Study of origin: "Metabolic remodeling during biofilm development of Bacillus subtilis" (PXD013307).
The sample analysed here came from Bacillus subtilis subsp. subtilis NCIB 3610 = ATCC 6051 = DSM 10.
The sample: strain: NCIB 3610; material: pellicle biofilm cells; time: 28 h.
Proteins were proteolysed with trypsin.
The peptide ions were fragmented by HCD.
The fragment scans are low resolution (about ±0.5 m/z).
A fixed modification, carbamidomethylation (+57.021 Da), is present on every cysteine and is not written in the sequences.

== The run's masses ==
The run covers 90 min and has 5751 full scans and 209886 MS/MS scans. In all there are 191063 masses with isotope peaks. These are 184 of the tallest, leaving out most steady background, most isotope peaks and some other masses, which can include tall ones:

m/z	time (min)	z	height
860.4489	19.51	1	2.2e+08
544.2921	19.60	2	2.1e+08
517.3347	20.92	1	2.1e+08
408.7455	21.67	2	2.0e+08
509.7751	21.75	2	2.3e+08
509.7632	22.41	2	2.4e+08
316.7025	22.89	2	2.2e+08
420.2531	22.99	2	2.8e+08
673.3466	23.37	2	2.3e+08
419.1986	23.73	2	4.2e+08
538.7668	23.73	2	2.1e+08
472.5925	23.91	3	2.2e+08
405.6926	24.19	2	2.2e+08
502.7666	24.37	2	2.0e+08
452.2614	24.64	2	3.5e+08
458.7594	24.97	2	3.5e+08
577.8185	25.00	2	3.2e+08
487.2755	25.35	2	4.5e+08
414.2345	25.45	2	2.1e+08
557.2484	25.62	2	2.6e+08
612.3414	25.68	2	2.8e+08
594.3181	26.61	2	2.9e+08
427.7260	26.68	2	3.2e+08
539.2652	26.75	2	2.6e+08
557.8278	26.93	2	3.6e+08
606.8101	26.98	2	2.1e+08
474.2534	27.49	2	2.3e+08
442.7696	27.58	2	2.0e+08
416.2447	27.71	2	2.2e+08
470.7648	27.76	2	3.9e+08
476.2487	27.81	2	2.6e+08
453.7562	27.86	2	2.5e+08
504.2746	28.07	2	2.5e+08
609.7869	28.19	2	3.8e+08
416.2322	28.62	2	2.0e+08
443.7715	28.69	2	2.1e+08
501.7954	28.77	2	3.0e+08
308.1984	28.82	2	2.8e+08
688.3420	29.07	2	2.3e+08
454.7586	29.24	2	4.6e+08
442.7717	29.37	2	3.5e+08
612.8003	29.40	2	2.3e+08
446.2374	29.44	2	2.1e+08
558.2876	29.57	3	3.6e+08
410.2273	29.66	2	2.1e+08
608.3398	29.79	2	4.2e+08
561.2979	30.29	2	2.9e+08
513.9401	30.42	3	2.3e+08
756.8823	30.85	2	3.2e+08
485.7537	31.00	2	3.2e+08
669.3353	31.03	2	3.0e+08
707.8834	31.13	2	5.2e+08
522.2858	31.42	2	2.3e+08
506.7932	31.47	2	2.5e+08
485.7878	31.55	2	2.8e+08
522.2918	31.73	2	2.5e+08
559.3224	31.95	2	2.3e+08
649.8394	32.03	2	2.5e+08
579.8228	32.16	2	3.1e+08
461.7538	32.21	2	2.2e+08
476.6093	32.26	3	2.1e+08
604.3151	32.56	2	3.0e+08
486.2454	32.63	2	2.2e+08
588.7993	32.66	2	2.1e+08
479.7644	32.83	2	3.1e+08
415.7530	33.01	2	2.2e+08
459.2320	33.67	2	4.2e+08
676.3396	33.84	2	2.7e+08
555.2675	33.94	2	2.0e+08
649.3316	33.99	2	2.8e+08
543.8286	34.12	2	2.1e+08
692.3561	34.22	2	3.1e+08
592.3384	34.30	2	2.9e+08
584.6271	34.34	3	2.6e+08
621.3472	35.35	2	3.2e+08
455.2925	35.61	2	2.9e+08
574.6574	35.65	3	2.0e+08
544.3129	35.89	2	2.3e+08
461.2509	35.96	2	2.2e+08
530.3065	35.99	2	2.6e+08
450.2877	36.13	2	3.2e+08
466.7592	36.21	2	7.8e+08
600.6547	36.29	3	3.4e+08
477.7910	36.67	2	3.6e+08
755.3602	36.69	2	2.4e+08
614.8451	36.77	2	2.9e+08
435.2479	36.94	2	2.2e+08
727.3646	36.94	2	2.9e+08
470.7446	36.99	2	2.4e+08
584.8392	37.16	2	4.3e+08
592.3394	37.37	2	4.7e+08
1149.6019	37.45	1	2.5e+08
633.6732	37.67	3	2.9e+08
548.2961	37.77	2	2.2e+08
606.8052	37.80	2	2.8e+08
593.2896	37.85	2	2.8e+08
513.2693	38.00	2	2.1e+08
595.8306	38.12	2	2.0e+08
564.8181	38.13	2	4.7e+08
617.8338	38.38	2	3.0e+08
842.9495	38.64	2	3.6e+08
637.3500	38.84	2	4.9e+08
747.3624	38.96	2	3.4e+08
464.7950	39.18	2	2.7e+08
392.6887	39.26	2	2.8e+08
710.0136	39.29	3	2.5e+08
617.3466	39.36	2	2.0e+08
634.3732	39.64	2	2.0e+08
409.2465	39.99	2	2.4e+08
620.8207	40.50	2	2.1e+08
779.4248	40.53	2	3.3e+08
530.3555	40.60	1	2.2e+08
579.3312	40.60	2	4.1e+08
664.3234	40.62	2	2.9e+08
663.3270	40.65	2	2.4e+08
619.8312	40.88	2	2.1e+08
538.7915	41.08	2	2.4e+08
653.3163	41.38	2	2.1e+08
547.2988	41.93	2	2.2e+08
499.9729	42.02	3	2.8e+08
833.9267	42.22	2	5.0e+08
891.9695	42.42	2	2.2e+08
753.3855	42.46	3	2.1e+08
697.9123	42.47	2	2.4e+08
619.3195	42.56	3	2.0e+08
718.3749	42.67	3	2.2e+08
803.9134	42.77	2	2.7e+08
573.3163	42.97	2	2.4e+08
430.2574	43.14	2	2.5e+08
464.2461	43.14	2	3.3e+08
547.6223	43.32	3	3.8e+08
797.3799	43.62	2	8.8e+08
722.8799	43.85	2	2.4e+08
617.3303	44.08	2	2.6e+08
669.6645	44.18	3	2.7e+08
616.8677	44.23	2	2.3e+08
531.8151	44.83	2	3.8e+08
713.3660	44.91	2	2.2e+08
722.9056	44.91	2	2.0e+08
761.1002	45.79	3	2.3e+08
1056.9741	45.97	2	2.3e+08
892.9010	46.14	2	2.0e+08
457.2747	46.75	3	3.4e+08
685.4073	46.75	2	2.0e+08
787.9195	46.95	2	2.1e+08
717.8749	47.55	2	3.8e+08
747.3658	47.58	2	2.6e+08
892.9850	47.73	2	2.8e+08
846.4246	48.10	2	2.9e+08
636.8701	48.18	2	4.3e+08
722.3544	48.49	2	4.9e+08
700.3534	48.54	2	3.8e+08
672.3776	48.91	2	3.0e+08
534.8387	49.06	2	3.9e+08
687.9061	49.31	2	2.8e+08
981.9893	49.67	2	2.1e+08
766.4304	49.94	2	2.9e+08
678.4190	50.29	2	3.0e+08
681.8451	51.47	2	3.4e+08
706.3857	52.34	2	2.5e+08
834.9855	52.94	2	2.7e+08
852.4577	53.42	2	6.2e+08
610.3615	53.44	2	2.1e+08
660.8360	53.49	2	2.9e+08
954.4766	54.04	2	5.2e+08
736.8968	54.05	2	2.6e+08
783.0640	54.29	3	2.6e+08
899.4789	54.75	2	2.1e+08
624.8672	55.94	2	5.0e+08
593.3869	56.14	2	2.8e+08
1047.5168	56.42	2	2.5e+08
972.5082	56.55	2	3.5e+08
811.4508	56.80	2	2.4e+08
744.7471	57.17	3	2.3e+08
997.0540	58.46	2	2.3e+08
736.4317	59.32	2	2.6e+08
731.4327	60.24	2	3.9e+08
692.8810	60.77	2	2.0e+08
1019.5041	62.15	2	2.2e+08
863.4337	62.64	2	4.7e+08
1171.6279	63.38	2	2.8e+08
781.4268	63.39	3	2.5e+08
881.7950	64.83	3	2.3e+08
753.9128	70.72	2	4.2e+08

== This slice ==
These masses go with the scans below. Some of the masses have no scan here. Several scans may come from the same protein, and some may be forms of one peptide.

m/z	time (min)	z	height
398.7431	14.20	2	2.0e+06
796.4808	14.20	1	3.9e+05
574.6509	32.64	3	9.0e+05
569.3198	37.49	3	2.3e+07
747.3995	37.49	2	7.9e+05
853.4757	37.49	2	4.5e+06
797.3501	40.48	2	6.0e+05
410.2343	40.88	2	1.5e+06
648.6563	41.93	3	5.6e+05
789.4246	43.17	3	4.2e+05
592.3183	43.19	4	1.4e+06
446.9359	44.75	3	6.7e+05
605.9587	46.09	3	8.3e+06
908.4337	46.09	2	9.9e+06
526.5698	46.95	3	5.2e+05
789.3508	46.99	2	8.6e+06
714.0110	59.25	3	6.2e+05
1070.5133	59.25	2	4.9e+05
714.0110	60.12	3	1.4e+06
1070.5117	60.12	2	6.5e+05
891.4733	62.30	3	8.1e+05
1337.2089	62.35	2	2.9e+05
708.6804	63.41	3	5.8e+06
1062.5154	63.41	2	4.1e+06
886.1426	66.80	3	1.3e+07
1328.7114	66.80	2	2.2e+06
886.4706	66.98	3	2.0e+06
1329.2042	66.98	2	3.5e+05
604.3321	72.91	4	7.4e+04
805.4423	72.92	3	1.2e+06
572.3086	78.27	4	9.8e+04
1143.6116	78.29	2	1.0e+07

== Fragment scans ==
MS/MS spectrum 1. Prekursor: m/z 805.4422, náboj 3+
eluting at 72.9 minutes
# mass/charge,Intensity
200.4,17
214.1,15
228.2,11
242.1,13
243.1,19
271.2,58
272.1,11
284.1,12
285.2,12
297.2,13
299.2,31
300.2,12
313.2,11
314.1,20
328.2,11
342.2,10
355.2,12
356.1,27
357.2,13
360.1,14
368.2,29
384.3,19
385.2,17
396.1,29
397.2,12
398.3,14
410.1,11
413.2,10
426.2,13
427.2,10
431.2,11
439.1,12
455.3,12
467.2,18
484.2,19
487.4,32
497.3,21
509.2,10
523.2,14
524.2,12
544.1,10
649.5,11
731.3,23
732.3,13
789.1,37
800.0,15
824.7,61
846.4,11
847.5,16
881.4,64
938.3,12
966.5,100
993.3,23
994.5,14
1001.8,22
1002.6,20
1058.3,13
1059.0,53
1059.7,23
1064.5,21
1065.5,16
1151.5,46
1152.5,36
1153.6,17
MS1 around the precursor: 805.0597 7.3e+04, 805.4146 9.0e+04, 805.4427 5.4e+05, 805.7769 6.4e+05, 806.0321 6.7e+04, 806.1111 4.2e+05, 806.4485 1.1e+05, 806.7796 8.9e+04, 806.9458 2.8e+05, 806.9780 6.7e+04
ID: AGAVNAGLLAAQILSAFDEDLARK, 99%
Explained peaks: 271.2 b7 2+ or a4, 285.2 y2-H2O, 299.2 b4, 396.1 b5-NH3, 413.2 b5, 467.2 b6-NH3, 484.2 b6, 487.4 y4, 523.2 b7-H2O, 731.3 y6, 732.3 y6 isotope, 789.1 y14 2+, 824.7 y15 2+, 846.4 y7, 881.4 y16 2+, 1001.8 y19 2+, 1059.0 y20 2+, 1064.5 y9, 1065.5 y9 isotope, 1151.5 y10, 1152.5 y10 isotope

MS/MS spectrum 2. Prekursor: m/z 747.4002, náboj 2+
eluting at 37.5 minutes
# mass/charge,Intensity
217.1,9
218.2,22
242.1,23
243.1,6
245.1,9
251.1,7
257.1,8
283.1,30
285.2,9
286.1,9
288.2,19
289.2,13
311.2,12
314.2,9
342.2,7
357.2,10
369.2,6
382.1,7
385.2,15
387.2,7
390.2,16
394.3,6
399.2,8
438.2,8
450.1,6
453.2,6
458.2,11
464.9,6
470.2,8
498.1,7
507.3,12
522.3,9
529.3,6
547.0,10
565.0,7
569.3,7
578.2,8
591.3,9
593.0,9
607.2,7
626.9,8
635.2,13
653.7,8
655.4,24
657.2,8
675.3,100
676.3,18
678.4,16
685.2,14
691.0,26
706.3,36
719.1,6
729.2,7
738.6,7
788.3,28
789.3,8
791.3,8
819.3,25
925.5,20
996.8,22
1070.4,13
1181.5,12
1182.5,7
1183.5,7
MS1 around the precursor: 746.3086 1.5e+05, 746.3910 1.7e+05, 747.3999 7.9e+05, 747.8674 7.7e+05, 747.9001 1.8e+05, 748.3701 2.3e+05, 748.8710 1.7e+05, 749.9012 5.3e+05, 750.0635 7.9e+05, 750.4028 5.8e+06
ID: IAGAGGAAHLPGMTAAK, 99%
Explained peaks: 218.2 y2, 242.1 b3, 285.2 a4, 289.2 y3, 342.2 a5, 390.2 y4, 399.2 a6, 470.2 a7, 498.1 b7, 569.3 b8, 578.2 y6, 591.3 y13 2+, 626.9 y14 2+, 655.4 y15 2+, 675.3 y7, 676.3 y7 isotope, 678.4 a9, 691.0 y16 2+, 706.3 b9, 788.3 y8, 789.3 y8 isotope, 791.3 a10, 819.3 b10, 925.5 y9, 1181.5 y13, 1182.5 y13 isotope

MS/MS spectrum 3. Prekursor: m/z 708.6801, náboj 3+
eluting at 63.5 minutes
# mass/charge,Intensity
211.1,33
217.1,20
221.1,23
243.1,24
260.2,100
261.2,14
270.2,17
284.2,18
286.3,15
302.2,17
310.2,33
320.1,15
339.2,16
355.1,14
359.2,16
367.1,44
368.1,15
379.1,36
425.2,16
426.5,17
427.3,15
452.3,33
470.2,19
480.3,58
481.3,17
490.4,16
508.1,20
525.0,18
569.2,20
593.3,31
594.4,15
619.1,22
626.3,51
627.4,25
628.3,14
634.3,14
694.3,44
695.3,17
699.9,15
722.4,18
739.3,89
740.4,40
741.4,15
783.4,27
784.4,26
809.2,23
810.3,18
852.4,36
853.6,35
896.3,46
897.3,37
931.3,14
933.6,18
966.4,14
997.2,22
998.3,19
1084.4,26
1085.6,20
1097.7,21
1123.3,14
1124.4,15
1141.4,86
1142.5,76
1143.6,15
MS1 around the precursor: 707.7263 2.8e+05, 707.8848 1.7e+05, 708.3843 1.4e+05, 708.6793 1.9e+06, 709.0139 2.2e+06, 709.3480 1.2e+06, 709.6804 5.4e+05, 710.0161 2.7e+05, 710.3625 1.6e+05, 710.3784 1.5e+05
ID: MQPLVGIIMGSTSDWETMK, 99%
Explained peaks: 379.1 y3, 470.2 b4, 508.1 y4, 569.2 b5, 626.3 b6, 627.4 b6 isotope, 694.3 y5, 695.3 y5 isotope, 739.3 b7, 740.4 b7 isotope, 809.2 y6 or b15 2+, 852.4 b8, 896.3 y7, 997.2 y8 or y18 2+, 1084.4 y9, 1124.4 y10-NH3, 1141.4 y10, 1142.5 y10 isotope

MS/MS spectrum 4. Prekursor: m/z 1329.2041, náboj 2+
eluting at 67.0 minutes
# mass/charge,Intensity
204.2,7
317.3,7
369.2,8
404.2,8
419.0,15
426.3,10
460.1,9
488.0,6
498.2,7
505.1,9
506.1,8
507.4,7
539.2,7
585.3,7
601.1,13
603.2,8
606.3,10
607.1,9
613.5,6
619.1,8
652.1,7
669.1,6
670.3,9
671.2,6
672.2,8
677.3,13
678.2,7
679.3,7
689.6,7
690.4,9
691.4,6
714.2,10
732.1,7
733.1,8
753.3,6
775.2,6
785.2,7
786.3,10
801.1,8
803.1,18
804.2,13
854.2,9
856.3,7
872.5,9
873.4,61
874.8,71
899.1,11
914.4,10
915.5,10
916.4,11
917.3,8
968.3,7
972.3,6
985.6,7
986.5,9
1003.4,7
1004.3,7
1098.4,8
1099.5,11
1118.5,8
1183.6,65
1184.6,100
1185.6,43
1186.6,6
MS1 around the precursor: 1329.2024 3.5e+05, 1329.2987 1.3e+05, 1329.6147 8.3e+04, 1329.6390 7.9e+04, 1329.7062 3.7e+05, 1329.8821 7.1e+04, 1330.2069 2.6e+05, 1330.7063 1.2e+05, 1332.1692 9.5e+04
ID: ALN(deam)GMDSLLSIVQMPGGVPVATTSIGK, 90%
Explained peaks: 204.2 y2, 404.2 y4, 460.1 a5, 488.0 b5, 505.1 y5, 585.3 b6-H2O, 603.2 b6, 606.3 y6, 672.2 b7-H2O, 677.3 y7, 678.2 y7 isotope, 775.2 a8, 785.2 b8-H2O, 786.3 b8-NH3, 856.3 y9-NH3, 873.4 y9, 916.4 b9, 1003.4 b10, 1098.4 b11-H2O, 1099.5 b11-NH3, 1183.6 y13

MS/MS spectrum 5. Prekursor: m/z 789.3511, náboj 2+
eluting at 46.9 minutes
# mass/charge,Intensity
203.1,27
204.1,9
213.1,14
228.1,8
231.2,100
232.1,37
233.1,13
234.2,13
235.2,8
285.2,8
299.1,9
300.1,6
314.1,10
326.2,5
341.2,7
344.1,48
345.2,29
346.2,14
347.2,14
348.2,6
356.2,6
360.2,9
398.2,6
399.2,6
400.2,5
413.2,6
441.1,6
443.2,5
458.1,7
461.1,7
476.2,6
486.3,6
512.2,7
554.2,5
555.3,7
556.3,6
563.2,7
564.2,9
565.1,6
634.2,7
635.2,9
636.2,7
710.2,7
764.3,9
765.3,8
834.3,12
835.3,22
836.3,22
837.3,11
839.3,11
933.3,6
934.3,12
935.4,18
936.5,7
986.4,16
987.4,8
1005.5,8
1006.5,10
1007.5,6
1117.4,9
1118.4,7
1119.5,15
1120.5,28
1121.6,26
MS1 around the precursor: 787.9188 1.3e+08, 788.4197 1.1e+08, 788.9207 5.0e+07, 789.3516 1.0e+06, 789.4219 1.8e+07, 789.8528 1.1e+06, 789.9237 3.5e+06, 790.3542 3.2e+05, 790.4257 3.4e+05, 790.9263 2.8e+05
ID: TPDFMFEYAETAR, 90%
Explained peaks: 228.1 y2-H2O, 314.1 b3, 347.2 y3, 443.2 b4-H2O, 458.1 y4-H2O, 461.1 b4, 476.2 y4, 564.2 a5, 710.2 y6, 839.3 y7, 986.4 y8, 987.4 y8 isotope, 1117.4 y9, 1118.4 y9 isotope

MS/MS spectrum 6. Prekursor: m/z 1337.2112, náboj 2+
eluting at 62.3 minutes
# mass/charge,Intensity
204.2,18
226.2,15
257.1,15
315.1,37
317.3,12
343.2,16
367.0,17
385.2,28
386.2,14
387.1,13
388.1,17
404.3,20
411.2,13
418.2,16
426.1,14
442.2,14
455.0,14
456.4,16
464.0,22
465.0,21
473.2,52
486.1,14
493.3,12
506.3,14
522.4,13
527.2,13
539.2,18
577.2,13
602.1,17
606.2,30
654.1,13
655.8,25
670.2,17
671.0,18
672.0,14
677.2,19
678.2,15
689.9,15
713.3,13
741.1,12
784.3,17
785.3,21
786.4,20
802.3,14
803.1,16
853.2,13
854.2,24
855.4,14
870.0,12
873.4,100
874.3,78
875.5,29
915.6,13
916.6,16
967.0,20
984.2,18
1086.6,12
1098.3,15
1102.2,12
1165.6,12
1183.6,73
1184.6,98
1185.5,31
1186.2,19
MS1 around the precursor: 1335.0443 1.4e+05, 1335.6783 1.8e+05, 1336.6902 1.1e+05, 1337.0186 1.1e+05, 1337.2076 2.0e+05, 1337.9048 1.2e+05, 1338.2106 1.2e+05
ID: ALNGMDSLLSIVQM(ox)PGGVPVATTSIGK picked at isotope +1, 90%
Explained peaks: 204.2 y2, 317.3 y3, 404.3 y4, 602.1 b6, 606.2 y6, 677.2 y7, 784.3 b8-H2O, 785.3 b8-NH3, 802.3 b8, 873.4 y9, 1086.6 y12, 1165.6 y13-H2O, 1183.6 y13

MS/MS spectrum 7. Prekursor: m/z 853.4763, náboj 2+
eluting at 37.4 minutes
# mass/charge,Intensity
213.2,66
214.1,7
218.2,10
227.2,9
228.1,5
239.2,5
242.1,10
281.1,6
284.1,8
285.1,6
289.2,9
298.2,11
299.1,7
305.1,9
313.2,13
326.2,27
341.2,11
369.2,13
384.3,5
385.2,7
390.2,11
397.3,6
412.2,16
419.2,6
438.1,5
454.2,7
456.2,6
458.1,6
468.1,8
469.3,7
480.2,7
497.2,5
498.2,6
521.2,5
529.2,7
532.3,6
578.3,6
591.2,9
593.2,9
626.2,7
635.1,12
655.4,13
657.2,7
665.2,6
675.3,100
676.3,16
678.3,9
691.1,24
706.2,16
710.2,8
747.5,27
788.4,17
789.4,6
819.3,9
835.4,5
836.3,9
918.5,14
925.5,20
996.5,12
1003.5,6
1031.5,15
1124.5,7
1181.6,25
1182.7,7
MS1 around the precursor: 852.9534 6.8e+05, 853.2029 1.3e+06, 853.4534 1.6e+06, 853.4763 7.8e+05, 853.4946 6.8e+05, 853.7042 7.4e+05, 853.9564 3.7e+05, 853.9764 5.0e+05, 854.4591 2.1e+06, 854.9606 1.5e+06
Against scan 2, the neutral mass is about 212.15 Da heavier. The two peak together, so the shorter may have broken off the longer in the ion source. The peaks in common include scan 2's y6, y7, y8, y9, y13, y13 2+, y15 2+ and y16 2+. Moved by the same mass: scan 2's b3 to 454.2 (b5 here), b9 to 918.5 (b11 here), b10 to 1031.5 (b12 here).
ID: VIIAGAGGAAHLPGMTAAK, 99%
Explained peaks: 213.2 b2, 218.2 y2, 289.2 y3, 298.2 a3, 326.2 b3, 369.2 a4, 390.2 y4, 397.3 b4, 454.2 b5, 497.2 a6, 521.2 y5, 578.3 y6, 591.2 y13 2+, 655.4 y15 2+, 657.2 y7-H2O, 675.3 y7, 676.3 y7 isotope, 691.1 y16 2+, 747.5 y17 2+, 788.4 y8, 789.4 y8 isotope, 918.5 b11, 925.5 y9, 996.5 y10, 1003.5 a12, 1031.5 b12, 1124.5 y12, 1181.6 y13, 1182.7 y13 isotope

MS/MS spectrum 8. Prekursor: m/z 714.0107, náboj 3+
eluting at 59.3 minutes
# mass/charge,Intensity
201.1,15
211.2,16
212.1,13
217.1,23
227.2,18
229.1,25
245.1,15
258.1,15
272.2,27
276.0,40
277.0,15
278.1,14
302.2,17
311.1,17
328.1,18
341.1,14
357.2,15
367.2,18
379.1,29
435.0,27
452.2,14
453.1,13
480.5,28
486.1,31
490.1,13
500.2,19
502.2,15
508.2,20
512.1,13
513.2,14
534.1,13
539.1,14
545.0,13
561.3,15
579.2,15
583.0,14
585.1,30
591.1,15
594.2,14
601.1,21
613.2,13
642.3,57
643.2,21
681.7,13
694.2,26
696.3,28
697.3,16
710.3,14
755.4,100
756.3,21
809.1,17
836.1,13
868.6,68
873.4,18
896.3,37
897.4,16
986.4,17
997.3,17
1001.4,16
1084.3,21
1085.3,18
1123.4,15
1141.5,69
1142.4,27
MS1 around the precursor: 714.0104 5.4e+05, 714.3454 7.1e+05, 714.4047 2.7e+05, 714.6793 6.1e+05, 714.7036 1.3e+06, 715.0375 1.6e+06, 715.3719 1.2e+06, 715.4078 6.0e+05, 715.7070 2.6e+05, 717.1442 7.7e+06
Compared with scan 3, the neutral mass is about 15.99 Da heavier. Recurring here: scan 3's y3, y4, y5, y7, y9 and y10. Moved by the same mass: scan 3's b4 to 486.1, b5 to 585.1, b6 to 642.3, b7 to 755.4, b8 to 868.6.
ID: M(ox)QPLVGIIMGSTSDWETMK, 99%
Explained peaks: 276.0 b2, 379.1 y3, 486.1 b4, 500.2 b9 2+, 508.2 y4, 585.1 b5, 642.3 b6, 643.2 b6 isotope, 694.2 y5, 755.4 b7, 756.3 b7 isotope, 868.6 b8, 896.3 y7, 897.4 y7 isotope, 1084.3 y9, 1085.3 y9 isotope, 1141.5 y10, 1142.4 y10 isotope

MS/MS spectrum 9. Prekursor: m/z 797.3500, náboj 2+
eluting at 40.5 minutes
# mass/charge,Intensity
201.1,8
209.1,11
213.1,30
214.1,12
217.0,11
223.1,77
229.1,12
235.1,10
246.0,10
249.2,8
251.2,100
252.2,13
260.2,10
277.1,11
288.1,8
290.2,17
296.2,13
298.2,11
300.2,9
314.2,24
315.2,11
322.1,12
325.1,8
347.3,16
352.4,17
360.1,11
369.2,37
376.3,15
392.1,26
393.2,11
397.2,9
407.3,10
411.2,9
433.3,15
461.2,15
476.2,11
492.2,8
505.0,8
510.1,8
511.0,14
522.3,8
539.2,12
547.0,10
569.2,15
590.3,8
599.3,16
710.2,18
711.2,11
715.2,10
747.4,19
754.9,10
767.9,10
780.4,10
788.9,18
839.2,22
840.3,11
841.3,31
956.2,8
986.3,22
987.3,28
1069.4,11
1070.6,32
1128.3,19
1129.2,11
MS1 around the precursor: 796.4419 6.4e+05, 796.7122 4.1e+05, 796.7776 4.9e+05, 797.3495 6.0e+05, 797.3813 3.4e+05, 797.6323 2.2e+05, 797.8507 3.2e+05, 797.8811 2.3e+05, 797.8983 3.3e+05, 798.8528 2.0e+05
Against scan 5, the neutral mass is about 16.00 Da heavier. Recurring here: that scan's b3, b4, y3, y4, y6, y7 and y8.
ID: TPDFM(ox)FEYAETAR, 99%
Explained peaks: 229.1 y2-NH3, 246.0 y2, 296.2 b3-H2O, 314.2 b3, 347.3 y3, 461.2 b4, 476.2 y4, 547.0 y5, 590.3 b5-H2O, 710.2 y6, 711.2 y6 isotope, 839.2 y7, 840.3 y7 isotope, 986.3 y8

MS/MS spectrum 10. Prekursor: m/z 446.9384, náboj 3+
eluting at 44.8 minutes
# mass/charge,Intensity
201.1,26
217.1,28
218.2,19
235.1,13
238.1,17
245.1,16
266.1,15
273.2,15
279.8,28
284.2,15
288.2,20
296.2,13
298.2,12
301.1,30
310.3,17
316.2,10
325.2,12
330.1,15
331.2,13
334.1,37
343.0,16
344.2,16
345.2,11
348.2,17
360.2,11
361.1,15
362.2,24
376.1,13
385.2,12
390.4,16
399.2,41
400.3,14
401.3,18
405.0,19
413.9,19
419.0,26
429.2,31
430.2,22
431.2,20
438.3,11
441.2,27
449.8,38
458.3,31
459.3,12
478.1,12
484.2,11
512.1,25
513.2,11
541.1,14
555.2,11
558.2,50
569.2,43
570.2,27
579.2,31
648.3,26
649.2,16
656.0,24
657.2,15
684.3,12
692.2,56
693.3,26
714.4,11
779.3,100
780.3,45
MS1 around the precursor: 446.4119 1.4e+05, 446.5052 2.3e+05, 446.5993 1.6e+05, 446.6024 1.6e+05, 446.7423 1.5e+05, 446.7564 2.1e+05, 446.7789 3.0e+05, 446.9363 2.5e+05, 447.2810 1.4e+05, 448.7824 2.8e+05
ID: TTLPVIGVPVQSK, 99%
Explained peaks: 288.2 a3, 316.2 b3, 362.2 y3, 512.1 b5 or y10 2+, 558.2 y5, 569.2 y11 2+, 657.2 y6, 714.4 y7

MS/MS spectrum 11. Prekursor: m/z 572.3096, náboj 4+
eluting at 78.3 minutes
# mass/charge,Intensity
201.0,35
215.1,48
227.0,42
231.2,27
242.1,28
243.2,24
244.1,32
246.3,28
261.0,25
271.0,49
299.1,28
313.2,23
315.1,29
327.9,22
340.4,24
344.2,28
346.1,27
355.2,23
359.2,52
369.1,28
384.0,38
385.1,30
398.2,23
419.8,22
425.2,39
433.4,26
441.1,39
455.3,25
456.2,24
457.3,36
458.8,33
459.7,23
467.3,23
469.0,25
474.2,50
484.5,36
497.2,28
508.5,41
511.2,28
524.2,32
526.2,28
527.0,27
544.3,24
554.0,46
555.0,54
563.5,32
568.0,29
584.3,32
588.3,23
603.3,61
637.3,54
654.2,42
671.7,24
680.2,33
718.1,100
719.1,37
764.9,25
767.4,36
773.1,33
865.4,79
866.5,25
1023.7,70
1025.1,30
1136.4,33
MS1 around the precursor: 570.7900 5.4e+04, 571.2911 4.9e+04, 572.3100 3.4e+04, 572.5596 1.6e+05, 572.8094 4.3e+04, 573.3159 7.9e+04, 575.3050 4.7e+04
Compared with scan 1, the neutral mass is about 128.10 Da lighter. The peaks in common include that scan's b4. Shifted by that mass: scan 1's y4 to 359.2 (y3 here), y6 to 603.3 (y5 here), y7 to 718.1 (y6 here), y10 to 1023.7 (y9 here).
ID: AGAVNAGLLAAQILSAFDEDLAR, 99%
Explained peaks: 246.3 y2, 299.1 b4, 359.2 y3, 433.4 y7 2+, 455.3 b11 2+, 467.3 b6-NH3, 469.0 y8 2+, 474.2 y4, 568.0 precursor-H2O 4+, 603.3 y5, 654.2 b8, 718.1 y6, 719.1 y6 isotope, 767.4 b9, 865.4 y7, 866.5 y7 isotope, 1023.7 y9, 1136.4 y10

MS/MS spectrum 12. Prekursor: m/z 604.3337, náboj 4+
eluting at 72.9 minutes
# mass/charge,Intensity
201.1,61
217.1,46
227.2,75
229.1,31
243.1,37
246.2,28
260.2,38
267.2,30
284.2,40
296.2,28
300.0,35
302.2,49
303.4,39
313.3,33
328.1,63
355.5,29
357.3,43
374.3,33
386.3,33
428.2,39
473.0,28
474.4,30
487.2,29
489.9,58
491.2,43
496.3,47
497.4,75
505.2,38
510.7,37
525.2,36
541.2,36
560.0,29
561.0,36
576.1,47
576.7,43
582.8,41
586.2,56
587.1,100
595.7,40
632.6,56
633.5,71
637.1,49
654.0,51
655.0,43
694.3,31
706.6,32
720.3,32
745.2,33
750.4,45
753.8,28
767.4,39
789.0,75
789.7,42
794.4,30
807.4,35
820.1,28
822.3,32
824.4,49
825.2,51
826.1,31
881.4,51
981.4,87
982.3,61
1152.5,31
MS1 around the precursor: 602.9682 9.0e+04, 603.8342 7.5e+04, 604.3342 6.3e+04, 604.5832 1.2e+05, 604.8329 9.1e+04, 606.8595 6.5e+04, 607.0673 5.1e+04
The same neutral mass as scan 1, at another charge and at about the same time. Recurring here: scan 1's y4, y14 2+ and y15 2+.
ID: AGAVNAGLLAAQILSAFDEDLARK, 99%
Explained peaks: 374.3 y3, 487.2 y4, 541.2 b7, 576.1 b13 2+, 632.6 b14 2+, 753.8 y13 2+, 767.4 b9, 789.0 y14 2+, 824.4 y15 2+

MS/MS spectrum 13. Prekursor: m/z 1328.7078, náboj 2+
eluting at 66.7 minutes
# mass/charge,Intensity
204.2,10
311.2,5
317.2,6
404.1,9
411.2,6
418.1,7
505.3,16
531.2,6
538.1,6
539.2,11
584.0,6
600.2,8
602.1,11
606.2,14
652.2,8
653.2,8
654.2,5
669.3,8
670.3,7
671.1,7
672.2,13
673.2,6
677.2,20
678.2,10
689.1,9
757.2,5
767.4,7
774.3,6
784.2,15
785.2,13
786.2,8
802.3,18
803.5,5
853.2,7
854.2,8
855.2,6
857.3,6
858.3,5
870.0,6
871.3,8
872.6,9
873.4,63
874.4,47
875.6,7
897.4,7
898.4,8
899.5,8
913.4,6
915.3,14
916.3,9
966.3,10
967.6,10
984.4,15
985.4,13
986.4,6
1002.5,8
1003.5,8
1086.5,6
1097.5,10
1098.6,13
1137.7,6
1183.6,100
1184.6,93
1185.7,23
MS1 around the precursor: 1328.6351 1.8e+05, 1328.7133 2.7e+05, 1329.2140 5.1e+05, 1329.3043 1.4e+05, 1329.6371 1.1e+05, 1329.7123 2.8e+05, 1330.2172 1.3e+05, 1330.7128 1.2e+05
Compared with scan 4, the neutral mass is about 0.99 Da lighter. Shared peaks include scan 4's y2, y4, y5, y6, y7, y9 and y13.
ID: ALNGMDSLLSIVQMPGGVPVATTSIGK, 99%
Explained peaks: 204.2 y2, 317.2 y3, 404.1 y4, 505.3 y5, 584.0 b6-H2O, 602.1 b6, 606.2 y6, 671.1 b7-H2O, 672.2 b7-NH3, 673.2 b7-NH3 isotope, 677.2 y7, 678.2 y7 isotope, 689.1 b7, 774.3 a8, 784.2 b8-H2O, 802.3 b8, 803.5 b8 isotope, 871.3 y18 2+, 873.4 y9, 897.4 b9-H2O, 898.4 b9-NH3, 915.3 b9, 916.3 b9 isotope, 984.4 b10-H2O, 1002.5 b10, 1086.5 y12, 1097.5 b11-H2O, 1098.6 b11-NH3, 1183.6 y13, 1184.6 y13 isotope

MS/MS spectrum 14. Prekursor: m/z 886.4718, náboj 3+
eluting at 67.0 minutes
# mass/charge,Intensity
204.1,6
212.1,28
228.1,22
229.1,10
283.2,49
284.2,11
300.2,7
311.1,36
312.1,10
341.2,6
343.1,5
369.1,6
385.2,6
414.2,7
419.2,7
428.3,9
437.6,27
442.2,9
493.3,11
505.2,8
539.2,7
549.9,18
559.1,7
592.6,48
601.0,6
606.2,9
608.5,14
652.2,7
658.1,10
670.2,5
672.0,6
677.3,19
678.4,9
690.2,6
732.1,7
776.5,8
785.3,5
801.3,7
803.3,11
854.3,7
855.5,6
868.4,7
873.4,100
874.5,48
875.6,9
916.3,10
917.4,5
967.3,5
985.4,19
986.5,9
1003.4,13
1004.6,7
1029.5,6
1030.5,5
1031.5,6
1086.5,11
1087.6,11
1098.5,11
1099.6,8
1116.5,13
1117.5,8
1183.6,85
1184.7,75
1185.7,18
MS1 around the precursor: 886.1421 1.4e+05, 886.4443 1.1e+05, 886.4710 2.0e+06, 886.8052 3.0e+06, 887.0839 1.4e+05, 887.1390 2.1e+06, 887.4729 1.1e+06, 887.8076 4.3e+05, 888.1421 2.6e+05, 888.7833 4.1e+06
Same neutral mass as scan 4, at another charge and at about the same time. The peaks in common include that scan's b9, b10, y2, y5, y6, y7, y9 and y13.
ID: ALN(deam)GMDSLLSIVQMPGGVPVATTSIGK, 90%
Explained peaks: 204.1 y2, 505.2 y5, 592.6 y13 2+, 606.2 y6, 658.1 y14 2+, 677.3 y7, 678.4 y7 isotope, 690.2 b7, 776.5 y8, 785.3 b8-H2O, 803.3 b8, 873.4 y9, 874.5 y9 isotope, 916.3 b9, 917.4 b9 isotope, 985.4 b10-H2O, 986.5 b10-H2O isotope, 1003.4 b10, 1004.6 b10 isotope, 1029.5 y11, 1030.5 y11 isotope, 1086.5 y12, 1098.5 b11-H2O, 1099.6 b11-H2O isotope, 1116.5 b11, 1117.5 b11 isotope, 1183.6 y13, 1184.7 y13 isotope

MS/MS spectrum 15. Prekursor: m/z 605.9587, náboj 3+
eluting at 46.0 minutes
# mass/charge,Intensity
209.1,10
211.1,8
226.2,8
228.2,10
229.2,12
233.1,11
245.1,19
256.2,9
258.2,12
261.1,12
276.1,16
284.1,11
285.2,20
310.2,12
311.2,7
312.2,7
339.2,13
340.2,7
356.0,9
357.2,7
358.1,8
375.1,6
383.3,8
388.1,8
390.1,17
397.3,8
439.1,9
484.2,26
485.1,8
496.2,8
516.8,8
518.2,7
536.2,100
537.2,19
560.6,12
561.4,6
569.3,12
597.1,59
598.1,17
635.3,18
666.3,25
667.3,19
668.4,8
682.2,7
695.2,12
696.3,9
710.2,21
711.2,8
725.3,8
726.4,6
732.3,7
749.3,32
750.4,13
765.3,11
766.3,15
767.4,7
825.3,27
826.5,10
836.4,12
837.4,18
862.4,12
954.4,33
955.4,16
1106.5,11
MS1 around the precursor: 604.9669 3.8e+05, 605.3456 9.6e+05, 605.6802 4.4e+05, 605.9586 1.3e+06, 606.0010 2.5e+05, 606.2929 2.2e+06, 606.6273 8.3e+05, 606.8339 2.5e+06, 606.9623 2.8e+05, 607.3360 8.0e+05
ID: HACDILDELNVPYEK, 99%
Explained peaks: 209.1 b2, 276.1 y2, 375.1 y6 2+, 439.1 y3, 484.2 b4, 485.1 b4 isotope, 496.2 y8 2+, 518.2 y4-H2O, 536.2 y4, 537.2 y4 isotope, 597.1 b5, 598.1 b5 isotope, 635.3 y5, 682.2 a6, 710.2 b6, 711.2 b6 isotope, 732.3 y6-NH3, 749.3 y6, 750.4 y6 isotope, 825.3 b7, 826.5 b7 isotope, 862.4 y7, 954.4 b8, 955.4 b8 isotope, 1106.5 y9

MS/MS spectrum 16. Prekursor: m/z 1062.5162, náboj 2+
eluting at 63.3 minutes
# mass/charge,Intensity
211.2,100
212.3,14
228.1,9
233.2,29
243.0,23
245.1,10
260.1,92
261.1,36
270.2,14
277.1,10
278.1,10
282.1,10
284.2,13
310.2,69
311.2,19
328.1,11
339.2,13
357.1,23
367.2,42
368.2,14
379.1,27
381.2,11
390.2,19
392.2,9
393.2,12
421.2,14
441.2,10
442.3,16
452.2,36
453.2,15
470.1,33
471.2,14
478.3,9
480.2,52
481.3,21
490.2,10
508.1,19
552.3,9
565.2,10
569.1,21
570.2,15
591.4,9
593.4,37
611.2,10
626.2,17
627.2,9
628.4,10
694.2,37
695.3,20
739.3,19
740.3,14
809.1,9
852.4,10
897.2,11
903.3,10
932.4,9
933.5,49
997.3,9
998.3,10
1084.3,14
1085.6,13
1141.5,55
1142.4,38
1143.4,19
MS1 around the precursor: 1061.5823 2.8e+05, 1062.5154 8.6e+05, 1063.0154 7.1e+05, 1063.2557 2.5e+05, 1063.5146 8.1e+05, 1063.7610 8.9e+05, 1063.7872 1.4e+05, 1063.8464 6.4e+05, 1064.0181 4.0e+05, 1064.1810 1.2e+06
Same neutral mass as scan 3, in a different charge state and at about the same time. The peaks in common include that scan's b6, b7, b8, y3, y4, y5, y9 and y10.
ID: MQPLVGIIMGSTSDWETMK, 99%
Explained peaks: 243.0 b2-NH3, 260.1 b2, 278.1 y2, 357.1 b3, 379.1 y3, 452.2 b4-H2O, 470.1 b4, 471.2 b4 isotope, 508.1 y4, 552.3 b5-NH3, 569.1 b5, 626.2 b6, 627.2 b6 isotope, 694.2 y5, 695.3 y5 isotope, 739.3 b7, 852.4 b8, 997.3 y8, 1084.3 y9, 1141.5 y10, 1142.4 y10 isotope

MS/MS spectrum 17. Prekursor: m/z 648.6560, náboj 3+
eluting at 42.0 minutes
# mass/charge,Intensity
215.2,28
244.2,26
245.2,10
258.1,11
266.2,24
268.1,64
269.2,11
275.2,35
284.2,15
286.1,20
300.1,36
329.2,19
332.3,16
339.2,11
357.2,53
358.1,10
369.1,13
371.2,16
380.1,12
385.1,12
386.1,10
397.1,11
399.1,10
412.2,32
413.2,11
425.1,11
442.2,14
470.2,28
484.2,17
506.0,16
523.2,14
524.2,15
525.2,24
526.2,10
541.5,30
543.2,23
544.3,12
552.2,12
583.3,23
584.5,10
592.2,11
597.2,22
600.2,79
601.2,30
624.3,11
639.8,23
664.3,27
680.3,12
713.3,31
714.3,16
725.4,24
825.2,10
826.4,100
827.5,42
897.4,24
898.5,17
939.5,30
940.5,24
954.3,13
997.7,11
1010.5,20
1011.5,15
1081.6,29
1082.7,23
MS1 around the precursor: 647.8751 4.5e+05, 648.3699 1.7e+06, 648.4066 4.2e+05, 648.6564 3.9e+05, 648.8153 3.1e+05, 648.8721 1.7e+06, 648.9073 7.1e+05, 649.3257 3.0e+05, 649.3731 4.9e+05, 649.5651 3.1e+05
Compared with scan 15, the neutral mass is about 128.09 Da heavier. Recurring here: scan 15's b4, b5, b7 and b8. Moved by the same mass: scan 15's y4 to 664.3 (y5 here).
ID: HACDILDELNVPYEKK, 95%
Explained peaks: 275.2 y2, 369.1 b3, 412.2 y10 3+, 484.2 b4, 597.2 b5, 600.2 b15 3+, 664.3 y5, 825.2 b7, 826.4 b14-H2O 2+, 954.3 b8

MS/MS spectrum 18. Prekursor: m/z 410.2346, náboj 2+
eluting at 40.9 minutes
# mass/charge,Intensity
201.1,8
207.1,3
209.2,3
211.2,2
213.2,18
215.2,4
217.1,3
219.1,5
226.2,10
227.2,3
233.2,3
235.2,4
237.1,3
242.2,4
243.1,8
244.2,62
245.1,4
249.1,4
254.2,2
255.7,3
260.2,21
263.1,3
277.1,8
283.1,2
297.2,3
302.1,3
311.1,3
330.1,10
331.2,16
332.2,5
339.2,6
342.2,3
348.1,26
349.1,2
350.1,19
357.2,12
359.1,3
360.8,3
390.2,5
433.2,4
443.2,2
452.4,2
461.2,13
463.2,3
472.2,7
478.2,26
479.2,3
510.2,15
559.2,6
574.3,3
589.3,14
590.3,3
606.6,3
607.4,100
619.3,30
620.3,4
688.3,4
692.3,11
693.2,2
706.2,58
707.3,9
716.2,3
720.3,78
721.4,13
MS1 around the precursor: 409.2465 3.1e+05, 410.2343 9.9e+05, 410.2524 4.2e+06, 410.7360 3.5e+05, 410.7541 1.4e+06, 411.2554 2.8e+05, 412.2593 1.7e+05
ID: LSFDLPK, 99%
Explained peaks: 201.1 b2, 226.2 y2-H2O, 244.2 y2, 330.1 b3-H2O, 331.2 b3-NH3, 339.2 y3-H2O, 348.1 b3, 357.2 y3, 463.2 b4, 472.2 y4, 619.3 y5, 620.3 y5 isotope, 706.2 y6, 707.3 y6 isotope

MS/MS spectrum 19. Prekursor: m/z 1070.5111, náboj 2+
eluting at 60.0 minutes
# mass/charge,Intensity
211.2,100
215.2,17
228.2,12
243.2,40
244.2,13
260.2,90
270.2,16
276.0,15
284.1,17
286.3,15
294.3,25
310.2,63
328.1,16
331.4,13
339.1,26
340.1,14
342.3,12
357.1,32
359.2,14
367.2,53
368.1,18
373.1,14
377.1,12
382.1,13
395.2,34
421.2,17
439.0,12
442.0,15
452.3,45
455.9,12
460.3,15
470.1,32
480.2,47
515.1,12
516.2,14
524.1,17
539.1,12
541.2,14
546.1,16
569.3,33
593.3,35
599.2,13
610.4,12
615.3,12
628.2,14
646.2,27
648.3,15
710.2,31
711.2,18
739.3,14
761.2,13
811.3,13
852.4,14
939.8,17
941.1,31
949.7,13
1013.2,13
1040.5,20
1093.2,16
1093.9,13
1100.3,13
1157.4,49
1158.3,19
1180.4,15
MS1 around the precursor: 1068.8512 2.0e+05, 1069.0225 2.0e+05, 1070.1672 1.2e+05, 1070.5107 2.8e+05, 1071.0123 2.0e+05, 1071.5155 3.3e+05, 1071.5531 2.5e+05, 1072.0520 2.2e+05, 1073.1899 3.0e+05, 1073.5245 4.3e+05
Against scan 3, this peptide measures about 15.99 Da heavier. Recurring here: that scan's b5, b7 and b8. Moved by the same mass: that scan's y3 to 395.2, y4 to 524.1, y5 to 710.2, y9 to 1100.3, y10 to 1157.4.
ID: MQPLVGIIMGSTSDWETM(ox)K, 99%
Explained peaks: 260.2 b2, 276.0 y2-H2O, 294.3 y2, 339.1 b3-H2O, 357.1 b3, 395.2 y3, 524.1 y4, 541.2 a5, 569.3 b5, 710.2 y5, 711.2 y5 isotope, 739.3 b7, 852.4 b8, 941.1 y17 2+, 1040.5 b10, 1100.3 y9, 1157.4 y10, 1158.3 y10 isotope

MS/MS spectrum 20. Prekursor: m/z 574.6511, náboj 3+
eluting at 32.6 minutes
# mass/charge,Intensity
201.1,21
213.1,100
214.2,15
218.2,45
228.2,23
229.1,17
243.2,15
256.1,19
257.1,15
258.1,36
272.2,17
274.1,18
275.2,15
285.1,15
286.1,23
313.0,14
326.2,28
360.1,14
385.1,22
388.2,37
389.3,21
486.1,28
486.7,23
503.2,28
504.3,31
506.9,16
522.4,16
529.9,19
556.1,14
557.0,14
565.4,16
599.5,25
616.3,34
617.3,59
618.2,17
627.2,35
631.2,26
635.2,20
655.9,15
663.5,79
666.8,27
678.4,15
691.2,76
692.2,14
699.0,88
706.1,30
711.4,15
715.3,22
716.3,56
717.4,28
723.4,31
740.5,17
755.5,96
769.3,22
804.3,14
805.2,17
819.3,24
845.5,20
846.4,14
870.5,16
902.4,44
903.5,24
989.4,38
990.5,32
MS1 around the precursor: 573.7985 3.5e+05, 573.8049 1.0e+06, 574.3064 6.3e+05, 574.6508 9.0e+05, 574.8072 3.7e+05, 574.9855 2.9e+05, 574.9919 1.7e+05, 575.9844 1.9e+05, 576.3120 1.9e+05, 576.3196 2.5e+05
Against scan 7, this peptide measures about 15.99 Da heavier. Shared peaks include that scan's b2, b3 and y2. Shifted by that mass, divided by the ion's charge: that scan's y7 to 691.2, y8 to 804.3, y13 2+ to 599.5, y15 2+ to 663.5, y16 2+ to 699.0.
ID: VIIAGAGGAAHLPGM(ox)TAAK, 98%
Explained peaks: 201.1 y2-NH3, 213.1 b2, 218.2 y2, 272.2 y3-NH3, 326.2 b3, 504.3 y17 3+, 506.9 y10 2+, 599.5 y13 2+, 635.2 y14 2+, 663.5 y15 2+, 666.8 b15 2+, 691.2 y7, 692.2 y7 isotope, 699.0 y16 2+, 755.5 y17 2+, 804.3 y8

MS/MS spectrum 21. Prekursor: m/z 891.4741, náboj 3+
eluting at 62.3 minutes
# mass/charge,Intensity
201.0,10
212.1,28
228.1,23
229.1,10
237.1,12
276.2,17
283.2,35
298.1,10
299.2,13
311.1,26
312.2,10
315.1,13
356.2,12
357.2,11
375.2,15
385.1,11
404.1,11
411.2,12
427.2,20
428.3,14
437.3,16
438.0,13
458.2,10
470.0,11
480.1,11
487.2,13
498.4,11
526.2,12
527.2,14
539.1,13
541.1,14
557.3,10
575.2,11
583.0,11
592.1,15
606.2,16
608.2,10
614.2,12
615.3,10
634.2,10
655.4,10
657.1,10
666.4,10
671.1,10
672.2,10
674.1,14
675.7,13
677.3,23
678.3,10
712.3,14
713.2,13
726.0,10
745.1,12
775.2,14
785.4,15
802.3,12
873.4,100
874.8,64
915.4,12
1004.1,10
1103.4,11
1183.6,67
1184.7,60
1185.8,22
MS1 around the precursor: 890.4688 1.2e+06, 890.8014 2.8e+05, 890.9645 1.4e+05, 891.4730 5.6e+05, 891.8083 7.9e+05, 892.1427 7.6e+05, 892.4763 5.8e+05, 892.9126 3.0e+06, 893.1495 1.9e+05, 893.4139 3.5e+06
Relative to scan 13, the neutral mass is about 16.00 Da heavier. Shared peaks include scan 13's b8, b9, y4, y6, y7, y9 and y13.
ID: ALNGMDSLLSIVQM(ox)PGGVPVATTSIGK, 90%
Explained peaks: 299.2 b3 or y3-H2O, 356.2 b4, 404.1 y4, 437.3 y9 2+, 487.2 b5, 606.2 y6, 677.3 y7, 678.3 y7 isotope, 802.3 b8, 873.4 y9, 915.4 b9, 1183.6 y13, 1184.7 y13 isotope

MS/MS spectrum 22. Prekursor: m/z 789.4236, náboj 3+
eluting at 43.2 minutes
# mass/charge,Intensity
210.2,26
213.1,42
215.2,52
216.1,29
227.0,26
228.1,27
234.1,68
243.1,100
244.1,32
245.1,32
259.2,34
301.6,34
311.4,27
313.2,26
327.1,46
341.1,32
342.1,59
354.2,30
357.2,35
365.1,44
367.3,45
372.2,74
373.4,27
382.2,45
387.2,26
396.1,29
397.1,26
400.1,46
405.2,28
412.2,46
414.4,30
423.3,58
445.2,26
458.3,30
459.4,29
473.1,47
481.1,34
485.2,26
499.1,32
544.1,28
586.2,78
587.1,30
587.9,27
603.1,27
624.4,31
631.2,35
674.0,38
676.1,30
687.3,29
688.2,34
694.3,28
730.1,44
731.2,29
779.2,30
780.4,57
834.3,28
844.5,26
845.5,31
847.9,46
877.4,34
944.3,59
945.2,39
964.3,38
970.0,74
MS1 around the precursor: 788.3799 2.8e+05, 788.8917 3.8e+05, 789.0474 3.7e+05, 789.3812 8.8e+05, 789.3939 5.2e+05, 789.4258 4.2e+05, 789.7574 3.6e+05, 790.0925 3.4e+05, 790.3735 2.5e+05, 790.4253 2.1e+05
ID: KVTVPFHVTENGIHIESIMSK, 99%
Explained peaks: 210.2 b2-H2O, 228.1 b2, 234.1 y2, 365.1 y3, 405.2 b7 2+, 694.3 y6, 730.1 y13 2+, 779.2 y14 2+, 780.4 b14 2+, 847.9 y15 2+, 944.3 y8, 970.0 y17 2+

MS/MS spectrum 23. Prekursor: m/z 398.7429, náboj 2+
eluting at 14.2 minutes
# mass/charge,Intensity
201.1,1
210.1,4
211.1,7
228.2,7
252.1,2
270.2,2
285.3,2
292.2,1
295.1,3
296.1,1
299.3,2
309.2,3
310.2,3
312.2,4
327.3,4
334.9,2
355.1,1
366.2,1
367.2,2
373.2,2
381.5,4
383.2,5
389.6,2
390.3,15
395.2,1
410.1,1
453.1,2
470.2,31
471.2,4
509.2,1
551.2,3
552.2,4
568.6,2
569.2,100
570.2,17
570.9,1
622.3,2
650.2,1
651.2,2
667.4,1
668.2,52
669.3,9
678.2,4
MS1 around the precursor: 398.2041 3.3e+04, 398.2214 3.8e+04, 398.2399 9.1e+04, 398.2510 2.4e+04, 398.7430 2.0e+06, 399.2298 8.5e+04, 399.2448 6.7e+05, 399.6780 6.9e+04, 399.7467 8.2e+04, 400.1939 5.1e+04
ID: KVVSAHR, 99%
Explained peaks: 210.1 b2-H2O, 211.1 b2-NH3, 228.2 b2, 295.1 y2-NH3, 299.3 a3, 309.2 b3-H2O, 310.2 b3-NH3, 312.2 y2, 327.3 b3, 383.2 y3, 470.2 y4, 471.2 y4 isotope, 551.2 y5-H2O, 569.2 y5, 570.2 y5 isotope, 622.3 b6, 668.2 y6, 669.3 y6 isotope

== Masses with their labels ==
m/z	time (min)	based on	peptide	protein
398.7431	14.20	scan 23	KVVSAHR	purE
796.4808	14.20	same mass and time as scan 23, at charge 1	KVVSAHR	purE
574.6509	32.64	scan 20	VIIAGAGGAAHLPGM(ox)TAAK	purE
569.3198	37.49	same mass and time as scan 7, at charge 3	VIIAGAGGAAHLPGMTAAK	purE
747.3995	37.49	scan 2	IAGAGGAAHLPGMTAAK	purE
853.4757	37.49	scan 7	VIIAGAGGAAHLPGMTAAK	purE
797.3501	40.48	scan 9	TPDFM(ox)FEYAETAR	purE
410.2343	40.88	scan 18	LSFDLPK	nin
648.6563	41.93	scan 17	HACDILDELNVPYEKK	purE
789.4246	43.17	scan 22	KVTVPFHVTENGIHIESIMSK	nin
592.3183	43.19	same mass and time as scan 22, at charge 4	KVTVPFHVTENGIHIESIMSK	nin
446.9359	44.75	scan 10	TTLPVIGVPVQSK	purE
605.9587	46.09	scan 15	HACDILDELNVPYEK	purE
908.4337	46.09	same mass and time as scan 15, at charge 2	HACDILDELNVPYEK	purE
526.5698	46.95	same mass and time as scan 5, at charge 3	TPDFMFEYAETAR	purE
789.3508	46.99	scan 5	TPDFMFEYAETAR	purE
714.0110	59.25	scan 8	M(ox)QPLVGIIMGSTSDWETMK	purE
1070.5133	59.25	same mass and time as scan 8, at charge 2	M(ox)QPLVGIIMGSTSDWETMK	purE
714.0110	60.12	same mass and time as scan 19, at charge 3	MQPLVGIIMGSTSDWETM(ox)K	purE
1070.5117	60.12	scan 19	MQPLVGIIMGSTSDWETM(ox)K	purE
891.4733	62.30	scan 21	ALNGMDSLLSIVQM(ox)PGGVPVATTSIGK	purE
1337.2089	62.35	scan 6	ALNGMDSLLSIVQM(ox)PGGVPVATTSIGK picked at isotope +1	purE
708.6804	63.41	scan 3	MQPLVGIIMGSTSDWETMK	purE
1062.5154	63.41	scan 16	MQPLVGIIMGSTSDWETMK	purE
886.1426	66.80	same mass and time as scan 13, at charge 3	ALNGMDSLLSIVQMPGGVPVATTSIGK	purE
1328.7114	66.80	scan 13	ALNGMDSLLSIVQMPGGVPVATTSIGK	purE
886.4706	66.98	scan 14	ALN(deam)GMDSLLSIVQMPGGVPVATTSIGK	purE
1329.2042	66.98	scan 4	ALN(deam)GMDSLLSIVQMPGGVPVATTSIGK	purE
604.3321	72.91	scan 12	AGAVNAGLLAAQILSAFDEDLARK	purE
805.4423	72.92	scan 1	AGAVNAGLLAAQILSAFDEDLARK	purE
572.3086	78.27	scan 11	AGAVNAGLLAAQILSAFDEDLAR	purE
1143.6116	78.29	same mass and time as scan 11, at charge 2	AGAVNAGLLAAQILSAFDEDLAR	purE

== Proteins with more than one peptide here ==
- Scans 1, 2, 3, 4, 5, 6, 7, 8, 9, 10, 11, 12, 13, 14, 15, 16, 17, 19, 20, 21 and 23: 11 peptides of N5-carboxyaminoimidazole ribonucleotide mutase (purE, P12044). These scans cover residues 1-54 and 60-142 of its 162 residues.
- Scans 18 and 22: 2 peptides of DNA-entry nuclease inhibitor (nin, P12669). These scans cover residues 75-95 and 97-103 of its 132 residues.